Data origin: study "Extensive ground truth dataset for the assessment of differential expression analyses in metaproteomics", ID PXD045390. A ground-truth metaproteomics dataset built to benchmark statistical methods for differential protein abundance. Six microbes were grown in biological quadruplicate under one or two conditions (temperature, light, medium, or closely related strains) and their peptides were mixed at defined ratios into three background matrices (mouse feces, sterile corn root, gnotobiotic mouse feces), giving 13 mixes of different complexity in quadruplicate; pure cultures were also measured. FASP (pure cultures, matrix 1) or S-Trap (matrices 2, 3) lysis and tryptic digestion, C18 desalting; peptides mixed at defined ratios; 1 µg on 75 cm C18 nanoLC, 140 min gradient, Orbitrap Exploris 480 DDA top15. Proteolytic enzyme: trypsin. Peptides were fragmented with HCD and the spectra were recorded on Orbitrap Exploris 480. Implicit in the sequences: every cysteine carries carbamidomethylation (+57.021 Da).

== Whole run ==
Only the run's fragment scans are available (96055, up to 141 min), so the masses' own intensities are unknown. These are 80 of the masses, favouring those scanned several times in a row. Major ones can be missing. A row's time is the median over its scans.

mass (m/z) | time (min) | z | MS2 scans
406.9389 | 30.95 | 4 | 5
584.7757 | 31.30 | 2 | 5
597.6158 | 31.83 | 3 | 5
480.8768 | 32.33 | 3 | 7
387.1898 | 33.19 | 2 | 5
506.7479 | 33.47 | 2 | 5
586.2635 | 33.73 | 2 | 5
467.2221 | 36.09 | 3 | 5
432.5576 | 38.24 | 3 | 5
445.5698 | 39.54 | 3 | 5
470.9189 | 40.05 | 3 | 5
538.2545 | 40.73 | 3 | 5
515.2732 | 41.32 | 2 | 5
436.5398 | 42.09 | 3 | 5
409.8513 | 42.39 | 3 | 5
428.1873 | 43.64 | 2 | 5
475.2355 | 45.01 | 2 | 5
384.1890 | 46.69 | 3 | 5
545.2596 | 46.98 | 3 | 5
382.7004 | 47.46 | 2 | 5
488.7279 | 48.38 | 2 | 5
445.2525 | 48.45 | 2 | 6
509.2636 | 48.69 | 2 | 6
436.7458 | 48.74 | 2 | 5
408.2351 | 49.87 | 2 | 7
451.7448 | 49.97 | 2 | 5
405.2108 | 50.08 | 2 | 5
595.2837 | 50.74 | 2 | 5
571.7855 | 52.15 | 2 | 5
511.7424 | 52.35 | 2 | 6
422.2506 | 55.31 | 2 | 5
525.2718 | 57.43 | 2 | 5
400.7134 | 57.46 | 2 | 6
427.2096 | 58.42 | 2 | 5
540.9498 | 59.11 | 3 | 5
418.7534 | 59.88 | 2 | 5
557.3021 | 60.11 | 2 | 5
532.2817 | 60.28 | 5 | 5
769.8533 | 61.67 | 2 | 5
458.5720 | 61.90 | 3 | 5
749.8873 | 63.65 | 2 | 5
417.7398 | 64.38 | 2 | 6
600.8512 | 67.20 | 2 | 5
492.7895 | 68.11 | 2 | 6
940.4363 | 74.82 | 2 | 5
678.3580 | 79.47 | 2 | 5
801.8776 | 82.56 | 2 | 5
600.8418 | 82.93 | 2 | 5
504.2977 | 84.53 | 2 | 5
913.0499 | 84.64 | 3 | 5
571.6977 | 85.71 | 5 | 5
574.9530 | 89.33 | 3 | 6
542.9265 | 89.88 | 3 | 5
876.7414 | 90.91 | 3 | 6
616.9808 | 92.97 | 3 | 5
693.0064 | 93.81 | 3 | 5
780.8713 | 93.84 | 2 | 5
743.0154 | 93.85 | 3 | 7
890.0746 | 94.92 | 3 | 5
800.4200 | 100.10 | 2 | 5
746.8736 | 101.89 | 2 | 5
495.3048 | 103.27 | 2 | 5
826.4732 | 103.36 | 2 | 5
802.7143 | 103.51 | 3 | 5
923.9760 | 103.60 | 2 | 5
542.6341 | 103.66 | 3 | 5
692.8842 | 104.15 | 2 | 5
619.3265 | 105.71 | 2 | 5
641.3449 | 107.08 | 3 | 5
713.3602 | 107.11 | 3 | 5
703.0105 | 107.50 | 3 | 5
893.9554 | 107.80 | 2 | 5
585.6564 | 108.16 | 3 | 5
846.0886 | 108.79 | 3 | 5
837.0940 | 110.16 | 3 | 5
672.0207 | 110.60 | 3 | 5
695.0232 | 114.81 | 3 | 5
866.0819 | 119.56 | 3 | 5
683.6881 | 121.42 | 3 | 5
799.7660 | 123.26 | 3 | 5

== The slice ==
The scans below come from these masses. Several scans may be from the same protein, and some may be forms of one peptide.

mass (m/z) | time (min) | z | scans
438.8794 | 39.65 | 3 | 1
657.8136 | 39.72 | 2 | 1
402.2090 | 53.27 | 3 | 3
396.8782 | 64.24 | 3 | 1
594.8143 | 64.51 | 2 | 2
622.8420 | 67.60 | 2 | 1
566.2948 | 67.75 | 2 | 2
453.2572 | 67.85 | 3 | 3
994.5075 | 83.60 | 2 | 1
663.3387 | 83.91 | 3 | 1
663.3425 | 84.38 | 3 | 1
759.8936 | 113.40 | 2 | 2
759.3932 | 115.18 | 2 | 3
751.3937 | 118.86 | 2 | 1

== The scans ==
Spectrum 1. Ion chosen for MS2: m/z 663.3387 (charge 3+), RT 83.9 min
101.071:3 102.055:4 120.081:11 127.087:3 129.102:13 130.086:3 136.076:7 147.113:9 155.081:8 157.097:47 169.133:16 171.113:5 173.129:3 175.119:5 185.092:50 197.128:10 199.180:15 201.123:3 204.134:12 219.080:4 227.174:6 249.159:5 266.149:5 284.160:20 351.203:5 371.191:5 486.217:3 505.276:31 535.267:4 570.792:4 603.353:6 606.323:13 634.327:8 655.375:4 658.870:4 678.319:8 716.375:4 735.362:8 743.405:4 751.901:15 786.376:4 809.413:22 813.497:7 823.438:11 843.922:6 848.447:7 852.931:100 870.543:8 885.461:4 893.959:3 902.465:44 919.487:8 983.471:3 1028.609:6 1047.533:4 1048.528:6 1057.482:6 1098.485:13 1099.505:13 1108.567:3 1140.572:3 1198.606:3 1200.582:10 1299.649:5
Fragment annotation: y16(2+) = 852.93 | b2 = 185.09 | a2 = 157.10 | y17(2+) = 902.47 | y5 = 505.28 | y15(2+) = 809.41 | b3 = 284.16 | internal PV-CO = 169.13 | y14(2+) = 751.90 | y1-H2O = 129.10 | y6 = 606.32 | y2 = 204.13 | imm F = 120.08 | internal PV = 197.13 | y1 = 147.11 | y7 = 735.36 | internal PG = 155.08 | y18(3+) = 634.33 | y9 = 919.49 | y8 = 848.45 | y16-H2O(2+) = 843.92 | b3-H2O = 266.15 | b4 = 371.19 | y3 = 351.20 | imm E = 102.06 | b10(2+) = 535.27 | y12(2+) = 658.87 | y1-NH3 = 130.09 | y17-NH3(2+) = 893.96 | internal PG-CO = 127.09 | b11 = 1140.57 | imm Q = 101.07 | b5 = 486.22
Peptide: SPVSDADRIQALETPGFGK [99%]

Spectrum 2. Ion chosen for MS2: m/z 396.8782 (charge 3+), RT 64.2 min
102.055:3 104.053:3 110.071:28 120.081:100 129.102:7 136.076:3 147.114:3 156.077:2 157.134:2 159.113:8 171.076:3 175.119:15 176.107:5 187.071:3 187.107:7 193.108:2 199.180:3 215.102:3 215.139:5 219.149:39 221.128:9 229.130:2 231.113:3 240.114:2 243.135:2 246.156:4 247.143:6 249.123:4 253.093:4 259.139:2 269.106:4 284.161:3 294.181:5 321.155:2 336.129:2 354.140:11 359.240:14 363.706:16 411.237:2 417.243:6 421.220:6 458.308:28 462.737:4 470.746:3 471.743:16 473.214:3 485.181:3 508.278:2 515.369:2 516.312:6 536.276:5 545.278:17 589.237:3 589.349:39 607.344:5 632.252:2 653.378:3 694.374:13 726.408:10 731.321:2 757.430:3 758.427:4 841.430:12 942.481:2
Fragment annotation: imm F = 120.08 | y5 = 589.35 | a2 = 219.15 | imm H = 110.07 | y4 = 458.31 | y9(2+) = 545.28 | y8(2+) = 471.74 | y6(2+) = 363.71 | y1 = 175.12 | y3 = 359.24 | y7 = 841.43 | internal TDH = 354.14 | y6 = 726.41 | internal FT-CO = 221.13 | b2 = 247.14 | y7(2+) = 421.22 | y9-H2O(2+) = 536.28 | internal DH = 253.09 | internal HM = 269.11 | internal FT = 249.12 | y2 = 246.16 | y8-H2O(2+) = 462.74 | imm M = 104.05 | internal MV = 231.11 | internal TDHM = 485.18 | b6 = 731.32 | internal TDH-H2O = 336.13 | y8 = 942.48 | b2-H2O = 229.13
Peptide: VFTDHMVLAR [99%]

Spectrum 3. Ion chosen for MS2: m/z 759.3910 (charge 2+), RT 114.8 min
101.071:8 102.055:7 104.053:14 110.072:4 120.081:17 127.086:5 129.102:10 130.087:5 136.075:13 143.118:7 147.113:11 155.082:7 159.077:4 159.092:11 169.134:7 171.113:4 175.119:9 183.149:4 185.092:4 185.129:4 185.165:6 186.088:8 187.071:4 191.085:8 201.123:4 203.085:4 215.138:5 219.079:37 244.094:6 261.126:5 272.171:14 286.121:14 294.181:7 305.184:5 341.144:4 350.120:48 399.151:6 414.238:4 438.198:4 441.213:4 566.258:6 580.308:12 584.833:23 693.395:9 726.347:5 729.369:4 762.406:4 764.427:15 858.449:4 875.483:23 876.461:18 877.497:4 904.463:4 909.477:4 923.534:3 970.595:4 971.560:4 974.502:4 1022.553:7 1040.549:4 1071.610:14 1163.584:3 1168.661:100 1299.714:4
Fragment annotation: y10 = 1168.66 | b3 = 350.12 | b2 = 219.08 | y7 = 875.48 | y10(2+) = 584.83 | imm F = 120.08 | y9 = 1071.61 | b3-CH4SO = 286.12 | imm M = 104.05 | y1 = 147.11 | y1-H2O = 129.10 | a2 = 191.09 | b2-CH4SO = 155.08 | internal PPV = 294.18 | imm E = 102.06 | y1-NH3 = 130.09 | y11 = 1299.71 | internal AM = 203.09 | y7-NH3 = 858.45
Peptide: M[+15.9949]AMPPVPEELFLK [85%]

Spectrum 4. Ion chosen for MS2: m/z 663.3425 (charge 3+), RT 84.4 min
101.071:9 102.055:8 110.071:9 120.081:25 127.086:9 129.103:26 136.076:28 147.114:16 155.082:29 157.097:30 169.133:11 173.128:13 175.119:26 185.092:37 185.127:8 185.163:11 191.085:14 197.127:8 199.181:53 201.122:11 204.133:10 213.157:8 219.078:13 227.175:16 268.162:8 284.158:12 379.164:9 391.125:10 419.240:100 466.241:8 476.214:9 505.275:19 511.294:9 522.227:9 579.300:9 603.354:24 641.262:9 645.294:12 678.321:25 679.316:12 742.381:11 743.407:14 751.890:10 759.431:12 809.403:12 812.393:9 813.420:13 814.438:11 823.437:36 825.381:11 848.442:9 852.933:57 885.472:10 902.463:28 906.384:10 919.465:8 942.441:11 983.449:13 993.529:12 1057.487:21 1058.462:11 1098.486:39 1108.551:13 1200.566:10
The same precursor as scan 1 and at about the same time. Shared peaks include that scan's y1, y2, y5, y8, y14(2+), y15(2+), y16(2+) and y17(2+).
Fragment annotation: y16(2+) = 852.93 | b2 = 185.09 | a2 = 157.10 | y17(2+) = 902.46 | y1-H2O = 129.10 | imm F = 120.08 | y5 = 505.28 | y1 = 147.11 | b3 = 284.16 | y15(2+) = 809.40 | b14(2+) = 742.38 | y2 = 204.13 | y14(2+) = 751.89 | imm Q = 101.07 | y8 = 848.44 | imm E = 102.06
Peptide: SPVSDADRIQALETPGFGK [90%]

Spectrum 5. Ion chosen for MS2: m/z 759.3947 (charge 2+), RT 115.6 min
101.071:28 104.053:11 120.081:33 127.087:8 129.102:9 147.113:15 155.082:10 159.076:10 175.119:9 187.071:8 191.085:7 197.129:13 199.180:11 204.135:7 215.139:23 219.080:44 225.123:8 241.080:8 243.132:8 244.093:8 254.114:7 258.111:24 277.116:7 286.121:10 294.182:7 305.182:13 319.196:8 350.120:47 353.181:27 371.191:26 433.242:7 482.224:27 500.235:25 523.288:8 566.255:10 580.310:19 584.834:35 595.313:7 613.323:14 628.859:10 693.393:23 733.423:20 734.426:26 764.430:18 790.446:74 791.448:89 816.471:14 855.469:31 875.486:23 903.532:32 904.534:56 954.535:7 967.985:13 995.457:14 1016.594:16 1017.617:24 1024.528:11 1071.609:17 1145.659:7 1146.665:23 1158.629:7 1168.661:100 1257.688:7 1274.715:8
Same precursor as scan 3. Shared peaks include scan 3's b2, b3, y1, y7, y9, y10 and y10(2+).
Fragment annotation: y10 = 1168.66 | b3 = 350.12 | b2 = 219.08 | y10(2+) = 584.83 | imm F = 120.08 | y7 = 875.49 | y9 = 1071.61 | y1 = 147.11 | imm M = 104.05 | b3-CH4SO = 286.12 | b2-CH4SO = 155.08 | y1-H2O = 129.10 | a2 = 191.09 | internal PPV = 294.18
Peptide: M[+15.9949]AMPPVPEELFLK [85%]
Likely interfering peptide: EIQELIGPLGFTAK [z=2] - b2 = 243.13 | y3 = 319.20 | b3 = 371.19 | b4 = 500.24 | y5 = 523.29 | b5 = 613.32 | y7 = 733.42 | y8 = 790.45 | y9 = 903.53 | y11 = 1145.66

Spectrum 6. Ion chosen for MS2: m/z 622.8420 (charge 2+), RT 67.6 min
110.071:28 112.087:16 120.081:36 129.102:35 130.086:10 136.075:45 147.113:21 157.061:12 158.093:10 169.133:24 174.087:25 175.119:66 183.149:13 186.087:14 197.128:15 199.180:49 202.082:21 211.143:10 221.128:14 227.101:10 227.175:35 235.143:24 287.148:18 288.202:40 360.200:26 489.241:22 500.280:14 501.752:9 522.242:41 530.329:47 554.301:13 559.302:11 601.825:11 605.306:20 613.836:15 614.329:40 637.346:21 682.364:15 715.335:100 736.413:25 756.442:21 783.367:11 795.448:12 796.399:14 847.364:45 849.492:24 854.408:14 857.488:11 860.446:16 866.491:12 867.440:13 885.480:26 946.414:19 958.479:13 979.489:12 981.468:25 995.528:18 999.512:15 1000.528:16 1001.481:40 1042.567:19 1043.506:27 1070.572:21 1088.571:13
Fragment annotation: y6 = 715.34 | y1 = 175.12 | a2 = 199.18 | prec-NH3(2+) = 614.33 | y8-NH3 = 1001.48 | imm F = 120.08 | b2 = 227.18 | b7 = 885.48 | y3 = 360.20 | y4 = 489.24 | b6 = 756.44 | b9 = 1070.57 | a9 = 1042.57 | imm R-NH3 = 112.09 | prec-H2O(2+) = 613.84 | b8 = 999.51 | y7-NH3 = 854.41 | a7 = 857.49 | y1-NH3 = 158.09
Peptide: LLFRPEENAR [99%]

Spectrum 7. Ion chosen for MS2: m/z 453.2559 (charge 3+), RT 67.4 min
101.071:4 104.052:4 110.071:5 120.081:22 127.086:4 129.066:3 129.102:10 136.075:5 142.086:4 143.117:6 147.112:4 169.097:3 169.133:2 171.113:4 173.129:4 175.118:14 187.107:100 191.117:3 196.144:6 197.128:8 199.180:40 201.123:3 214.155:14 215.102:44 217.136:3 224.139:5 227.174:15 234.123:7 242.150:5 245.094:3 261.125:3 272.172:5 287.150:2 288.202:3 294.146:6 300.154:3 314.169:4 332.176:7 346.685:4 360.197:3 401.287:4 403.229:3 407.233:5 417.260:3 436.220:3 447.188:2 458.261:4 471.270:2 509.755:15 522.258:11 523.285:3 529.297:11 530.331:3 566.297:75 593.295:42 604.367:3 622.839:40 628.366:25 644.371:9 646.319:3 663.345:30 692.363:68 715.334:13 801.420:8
Relative to scan 6, this peptide measures about 113.08 Da heavier. Recurring here: that scan's b2, y1, y3 and y6.
Fragment annotation: y9(2+) = 566.30 | a2 = 199.18 | y10(2+) = 622.84 | imm F = 120.08 | y8(2+) = 509.76 | b2 = 227.17 | y1 = 175.12 | y6 = 715.33 | internal LFR = 417.26 | y3 = 360.20 | y7(2+) = 436.22
Peptide: ILLFRPEENAR [99%]
Likely interfering peptide: DVVADLM[+15.9949]K [z=2] - y1 = 147.11 | b2 = 215.10 | y2 = 294.15 | b3 = 314.17 | y3 = 407.23 | y4 = 522.26 | y5 = 593.30 | y6 = 692.36

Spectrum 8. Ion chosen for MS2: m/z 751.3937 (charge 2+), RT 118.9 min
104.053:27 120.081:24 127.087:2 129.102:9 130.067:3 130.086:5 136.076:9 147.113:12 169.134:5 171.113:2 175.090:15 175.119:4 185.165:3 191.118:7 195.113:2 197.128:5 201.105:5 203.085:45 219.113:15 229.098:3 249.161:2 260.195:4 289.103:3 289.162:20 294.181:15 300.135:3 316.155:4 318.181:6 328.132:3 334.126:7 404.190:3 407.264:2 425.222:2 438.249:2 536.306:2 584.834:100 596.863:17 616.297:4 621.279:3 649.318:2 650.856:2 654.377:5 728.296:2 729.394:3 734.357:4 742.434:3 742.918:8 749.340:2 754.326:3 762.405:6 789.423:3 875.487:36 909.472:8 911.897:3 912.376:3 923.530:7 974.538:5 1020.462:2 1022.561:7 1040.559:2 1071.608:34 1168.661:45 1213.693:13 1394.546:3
Relative to scan 3, the neutral mass is about 15.99 Da lighter. Recurring here: that scan's y1, y7, y9, y10 and y10(2+). Moved by the same mass: that scan's b2 to 203.09, b3 to 334.13.
Fragment annotation: y10(2+) = 584.83 | b2 = 203.09 | y10 = 1168.66 | y7 = 875.49 | y9 = 1071.61 | imm M = 104.05 | imm F = 120.08 | a2 = 175.09 | internal PPV = 294.18 | y1 = 147.11 | y1-H2O = 129.10 | b3 = 334.13 | internal PV = 197.13 | internal PV-CO = 169.13 | y1-NH3 = 130.09 | internal MP-CO = 201.11 | y2 = 260.20 | internal PEELF = 616.30 | internal MP = 229.10 | internal AMP = 300.14 | y7(2+) = 438.25 | y9(2+) = 536.31 | y3 = 407.26 | internal MPPV = 425.22 | internal PP = 195.11 | internal PPVPEE = 649.32
Peptide: MAMPPVPEELFLK [99%]

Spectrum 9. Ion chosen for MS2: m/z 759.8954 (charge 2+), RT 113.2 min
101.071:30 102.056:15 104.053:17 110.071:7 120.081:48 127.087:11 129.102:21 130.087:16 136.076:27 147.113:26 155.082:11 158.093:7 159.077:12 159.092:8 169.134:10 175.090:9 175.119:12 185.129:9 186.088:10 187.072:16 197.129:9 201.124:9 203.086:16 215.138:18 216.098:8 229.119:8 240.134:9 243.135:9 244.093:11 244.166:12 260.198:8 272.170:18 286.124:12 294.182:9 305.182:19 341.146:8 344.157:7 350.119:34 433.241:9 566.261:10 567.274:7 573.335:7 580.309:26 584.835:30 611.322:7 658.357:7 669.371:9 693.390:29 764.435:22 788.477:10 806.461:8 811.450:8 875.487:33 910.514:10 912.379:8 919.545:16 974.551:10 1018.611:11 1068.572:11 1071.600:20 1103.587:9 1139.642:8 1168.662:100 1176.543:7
Fragment annotation: y10 = 1168.66 | imm F = 120.08 | b3 = 350.12 | y7 = 875.49 | y10(2+) = 584.84 | y1 = 147.11 | y1-H2O = 129.10 | y9 = 1071.60 | imm M = 104.05 | y1-NH3 = 130.09 | b2 = 203.09 | imm E = 102.06 | b3-CH4SO = 286.12 | y8 = 974.55 | internal PPV = 294.18 | a2 = 175.09 | y2 = 260.20 | y11(2+) = 658.36
Peptide: MAM[+15.9949]PPVPEELFLK as its M+1 isotope [99%]

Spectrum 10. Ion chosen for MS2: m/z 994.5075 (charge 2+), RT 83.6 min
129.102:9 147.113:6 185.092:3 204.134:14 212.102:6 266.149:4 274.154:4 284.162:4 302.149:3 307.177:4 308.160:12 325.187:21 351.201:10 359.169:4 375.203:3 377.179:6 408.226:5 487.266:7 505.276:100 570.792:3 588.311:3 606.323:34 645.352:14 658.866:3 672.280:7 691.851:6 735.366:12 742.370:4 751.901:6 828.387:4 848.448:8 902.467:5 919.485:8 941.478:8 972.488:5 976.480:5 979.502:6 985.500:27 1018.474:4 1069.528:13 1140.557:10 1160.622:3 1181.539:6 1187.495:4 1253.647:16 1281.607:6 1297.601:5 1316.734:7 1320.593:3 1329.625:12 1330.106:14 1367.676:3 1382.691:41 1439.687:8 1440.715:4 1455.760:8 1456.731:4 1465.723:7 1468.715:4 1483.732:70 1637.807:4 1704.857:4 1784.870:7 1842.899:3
Same neutral mass as scan 4, in a different charge state. Recurring here: that scan's b3, b14(2+), y1, y2, y5, y8, y14(2+) and y17(2+).
Fragment annotation: y5 = 505.28 | b14 = 1483.73 | b13 = 1382.69 | y6 = 606.32 | prec-H2O(2+) = 985.50 | b12 = 1253.65 | y2 = 204.13 | b10 = 1069.53 | y7 = 735.37 | b11 = 1140.56 | y3 = 351.20 | y1-H2O = 129.10 | y8 = 848.45 | y9 = 919.49 | b9 = 941.48 | y12 = 1316.73 | b17 = 1784.87 | b14-H2O = 1465.72 | b7 = 672.28 | b13(2+) = 691.85 | y14(2+) = 751.90 | y1 = 147.11 | y17(2+) = 902.47 | y4 = 408.23 | internal PGFG = 359.17 | b16 = 1637.81 | b8 = 828.39 | y16 = 1704.86 | b3-H2O = 266.15 | b14(2+) = 742.37 | b3 = 284.16 | b11(2+) = 570.79 | internal PGF = 302.15 | y12(2+) = 658.87 | b2 = 185.09 | y6-H2O = 588.31 | y11 = 1160.62
Peptide: SPVSDADRIQALETPGFGK [99%]

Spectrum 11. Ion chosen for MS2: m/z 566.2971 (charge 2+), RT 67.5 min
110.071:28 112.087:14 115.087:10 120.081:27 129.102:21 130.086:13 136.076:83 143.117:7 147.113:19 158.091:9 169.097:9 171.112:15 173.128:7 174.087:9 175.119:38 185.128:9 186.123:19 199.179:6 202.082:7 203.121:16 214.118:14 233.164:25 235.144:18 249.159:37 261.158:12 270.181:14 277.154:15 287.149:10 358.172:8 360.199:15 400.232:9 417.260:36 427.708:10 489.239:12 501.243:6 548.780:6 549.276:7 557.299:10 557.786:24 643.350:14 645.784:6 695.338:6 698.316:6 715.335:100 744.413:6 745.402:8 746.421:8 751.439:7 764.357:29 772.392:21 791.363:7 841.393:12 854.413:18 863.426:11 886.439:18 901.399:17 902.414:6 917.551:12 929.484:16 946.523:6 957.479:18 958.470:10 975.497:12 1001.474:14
Compared with scan 6, this peptide measures about 113.09 Da lighter. Shared peaks include that scan's y1, y3, y4 and y6. Moved by the same mass: scan 6's b6 to 643.35 (b5 here), b7 to 772.39 (b6 here), b8 to 886.44 (b7 here), b9 to 957.48 (b8 here).
Fragment annotation: y6 = 715.34 | y1 = 175.12 | b3 = 417.26 | imm F = 120.08 | a2 = 233.16 | prec-NH3(2+) = 557.79 | b6 = 772.39 | b8 = 957.48 | y7-NH3 = 854.41 | b7 = 886.44 | a8 = 929.48 | y3 = 360.20 | b5 = 643.35 | y8-NH3 = 1001.47 | imm R-NH3 = 112.09 | b2 = 261.16 | y4 = 489.24 | y7-NH3(2+) = 427.71 | prec-H2O(2+) = 557.30 | y1-NH3 = 158.09 | b3-NH3 = 400.23 | y6(2+) = 358.17 | y8-NH3(2+) = 501.24 | y6-NH3 = 698.32
Peptide: LFRPEENAR [99%]

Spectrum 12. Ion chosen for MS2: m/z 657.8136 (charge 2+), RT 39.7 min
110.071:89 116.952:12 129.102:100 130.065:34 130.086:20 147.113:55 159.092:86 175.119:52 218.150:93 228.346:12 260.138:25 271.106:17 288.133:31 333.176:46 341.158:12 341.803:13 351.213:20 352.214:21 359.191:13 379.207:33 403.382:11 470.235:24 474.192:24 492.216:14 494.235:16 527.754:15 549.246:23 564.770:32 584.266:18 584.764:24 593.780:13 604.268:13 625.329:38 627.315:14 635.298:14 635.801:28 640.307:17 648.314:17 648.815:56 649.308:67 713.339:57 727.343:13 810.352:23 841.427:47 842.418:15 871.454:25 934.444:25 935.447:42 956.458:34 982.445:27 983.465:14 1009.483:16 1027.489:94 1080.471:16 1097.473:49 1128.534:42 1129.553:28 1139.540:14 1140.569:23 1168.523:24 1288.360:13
Fragment annotation: y1-H2O = 129.10 | y9 = 1027.49 | y2 = 218.15 | imm H = 110.07 | imm W = 159.09 | prec-NH3(2+) = 649.31 | y6 = 713.34 | prec-H2O(2+) = 648.82 | y1 = 147.11 | b9 = 1097.47 | y7 = 841.43 | y3 = 333.18 | y10 = 1128.53 | y8 = 956.46 | y10(2+) = 564.77 | b2 = 288.13 | b8 = 982.45 | a2 = 260.14 | b10 = 1168.52 | b4 = 474.19 | b10(2+) = 584.76 | y4 = 470.24 | b9(2+) = 549.25 | y1-NH3 = 130.09 | y9-H2O = 1009.48 | b9-NH3 = 1080.47 | b3-H2O = 341.16
Peptide: WTADKGWHDAK [99%]

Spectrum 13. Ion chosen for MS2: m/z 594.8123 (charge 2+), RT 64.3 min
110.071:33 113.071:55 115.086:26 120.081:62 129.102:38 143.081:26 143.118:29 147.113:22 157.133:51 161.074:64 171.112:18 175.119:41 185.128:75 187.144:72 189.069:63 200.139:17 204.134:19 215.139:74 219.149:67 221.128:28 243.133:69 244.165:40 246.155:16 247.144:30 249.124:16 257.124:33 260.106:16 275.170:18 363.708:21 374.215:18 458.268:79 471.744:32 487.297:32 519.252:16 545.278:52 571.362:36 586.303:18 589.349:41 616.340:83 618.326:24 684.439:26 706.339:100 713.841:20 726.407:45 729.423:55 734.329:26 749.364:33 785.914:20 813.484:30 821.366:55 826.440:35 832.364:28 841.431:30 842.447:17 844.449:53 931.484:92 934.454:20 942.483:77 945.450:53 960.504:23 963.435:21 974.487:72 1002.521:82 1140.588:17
The same neutral mass as scan 2, at another charge and at about the same time. The peaks in common include that scan's y2, y5, y6, y6(2+), y7, y8, y8(2+) and y9(2+).
Fragment annotation: y8 = 942.48 | a2 = 219.15 | imm F = 120.08 | y9(2+) = 545.28 | y6 = 726.41 | y1 = 175.12 | y5 = 589.35 | imm H = 110.07 | y8(2+) = 471.74 | b2 = 247.14 | y7 = 841.43 | y6(2+) = 363.71 | prec-NH3(2+) = 586.30 | y2 = 246.16
Peptide: VFTDHMVLAR [99%]
Likely interfering peptide: GMASDIEIQAR [z=2] - b2 = 189.07 | b3 = 260.11 | y3 = 374.22 | y4 = 487.30 | y5 = 616.34 | y6 = 729.42 | y7 = 844.45 | y8 = 931.48 | y9 = 1002.52

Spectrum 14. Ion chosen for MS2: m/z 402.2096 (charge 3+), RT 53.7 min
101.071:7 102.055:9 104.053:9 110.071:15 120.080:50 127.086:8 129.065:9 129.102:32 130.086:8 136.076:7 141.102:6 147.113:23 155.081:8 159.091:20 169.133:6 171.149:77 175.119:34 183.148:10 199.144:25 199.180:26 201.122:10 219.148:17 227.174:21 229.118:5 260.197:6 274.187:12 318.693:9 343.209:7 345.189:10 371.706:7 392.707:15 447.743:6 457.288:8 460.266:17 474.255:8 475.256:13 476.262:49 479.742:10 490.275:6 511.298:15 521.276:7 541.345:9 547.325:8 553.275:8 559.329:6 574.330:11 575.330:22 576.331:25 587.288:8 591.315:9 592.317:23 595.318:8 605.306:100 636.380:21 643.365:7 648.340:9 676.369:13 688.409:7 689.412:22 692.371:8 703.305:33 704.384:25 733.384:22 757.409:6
Against scan 2, this peptide measures about 15.99 Da heavier. Recurring here: that scan's y1. Shifted by that mass, divided by the ion's charge: scan 2's y6(2+) to 371.71, y8(2+) to 479.74, y9(2+) to 553.28.
Fragment annotation: imm F = 120.08 | y1 = 175.12 | a2 = 219.15 | imm H = 110.07 | y8(2+) = 479.74 | imm M = 104.05 | y5-CH4SO = 541.35 | y9(2+) = 553.28 | y9-CH4SO(2+) = 521.28 | y6(2+) = 371.71 | y8-CH4SO(2+) = 447.74
Peptide: VFTDHM[+15.9949]VLAR [90%]

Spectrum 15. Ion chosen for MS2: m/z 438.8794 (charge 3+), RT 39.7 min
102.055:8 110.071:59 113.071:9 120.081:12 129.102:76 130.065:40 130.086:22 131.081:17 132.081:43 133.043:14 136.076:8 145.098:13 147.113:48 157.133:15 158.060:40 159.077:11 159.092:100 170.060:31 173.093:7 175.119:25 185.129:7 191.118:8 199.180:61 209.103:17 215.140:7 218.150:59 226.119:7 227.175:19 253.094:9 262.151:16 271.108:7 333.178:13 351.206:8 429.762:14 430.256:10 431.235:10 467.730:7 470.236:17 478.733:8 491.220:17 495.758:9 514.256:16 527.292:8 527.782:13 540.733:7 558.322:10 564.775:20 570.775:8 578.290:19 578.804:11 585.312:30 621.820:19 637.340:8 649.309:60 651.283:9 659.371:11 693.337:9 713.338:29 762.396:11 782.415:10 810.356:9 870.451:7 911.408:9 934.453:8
Same neutral mass as scan 12, at another charge and at about the same time. The peaks in common include scan 12's y1, y2, y3, y4, y6 and y10(2+).
Fragment annotation: imm W = 159.09 | y1-H2O = 129.10 | y2 = 218.15 | imm H = 110.07 | y1 = 147.11 | y6 = 713.34 | y1-NH3 = 130.09 | y10(2+) = 564.78 | y4 = 470.24 | y9(2+) = 514.26 | y3 = 333.18 | y8(2+) = 478.73 | b9-NH3(2+) = 540.73
Peptide: WTADKGWHDAK [99%]

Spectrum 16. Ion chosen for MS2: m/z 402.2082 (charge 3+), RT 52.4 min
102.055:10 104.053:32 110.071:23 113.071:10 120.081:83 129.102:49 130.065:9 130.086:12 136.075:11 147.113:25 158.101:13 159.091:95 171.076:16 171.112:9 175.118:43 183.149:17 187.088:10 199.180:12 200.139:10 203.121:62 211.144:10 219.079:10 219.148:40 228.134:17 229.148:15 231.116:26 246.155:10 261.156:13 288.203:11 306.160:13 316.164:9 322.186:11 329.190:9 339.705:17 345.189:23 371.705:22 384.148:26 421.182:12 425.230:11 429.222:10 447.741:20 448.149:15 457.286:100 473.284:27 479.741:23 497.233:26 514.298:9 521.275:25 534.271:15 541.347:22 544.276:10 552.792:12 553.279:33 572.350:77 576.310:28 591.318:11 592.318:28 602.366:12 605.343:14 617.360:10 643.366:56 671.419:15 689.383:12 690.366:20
The same precursor as scan 14. The peaks in common include that scan's y1, y6(2+), y8(2+) and y9(2+).
Fragment annotation: imm F = 120.08 | y1 = 175.12 | a2 = 219.15 | y9(2+) = 553.28 | imm M = 104.05 | y9-CH4SO(2+) = 521.28 | imm H = 110.07 | y8(2+) = 479.74 | y6(2+) = 371.71 | y5-CH4SO = 541.35 | y8-CH4SO(2+) = 447.74 | y6-CH4SO(2+) = 339.71 | y5 = 605.34 | y2 = 246.16 | y9-H2O(2+) = 544.28 | y7(2+) = 429.22
Peptide: VFTDHM[+15.9949]VLAR [99%]

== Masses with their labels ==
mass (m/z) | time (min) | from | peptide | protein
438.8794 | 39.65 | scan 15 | WTADKGWHDAK | ilvE1
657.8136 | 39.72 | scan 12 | WTADKGWHDAK | ilvE1
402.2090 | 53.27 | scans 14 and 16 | VFTDHM[+15.9949]VLAR | ilvE1
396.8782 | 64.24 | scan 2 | VFTDHMVLAR | ilvE1
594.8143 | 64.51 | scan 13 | VFTDHMVLAR | ilvE1
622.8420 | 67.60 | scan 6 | LLFRPEENAR | ilvE1
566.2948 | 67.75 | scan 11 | LFRPEENAR | ilvE1
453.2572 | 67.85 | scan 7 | ILLFRPEENAR | ilvE1
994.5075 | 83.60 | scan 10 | SPVSDADRIQALETPGFGK | ilvE1
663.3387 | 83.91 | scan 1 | SPVSDADRIQALETPGFGK | ilvE1
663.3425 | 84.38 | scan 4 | SPVSDADRIQALETPGFGK | ilvE1
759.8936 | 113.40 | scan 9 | MAM[+15.9949]PPVPEELFLK as its M+1 isotope | ilvE1
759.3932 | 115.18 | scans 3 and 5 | M[+15.9949]AMPPVPEELFLK | ilvE1
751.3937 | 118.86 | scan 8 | MAMPPVPEELFLK | ilvE1

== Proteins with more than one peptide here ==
- Scans 1, 2, 3, 4, 5, 6, 7, 8, 9, 10, 11, 12, 13, 14, 15 and 16: 7 peptides of Branched-chain-amino-acid aminotransferase (ilvE1, Q1MED9, Rhizobium johnstonii). These scans cover residues 20-59, 95-105 and 114-126 of its 369 residues.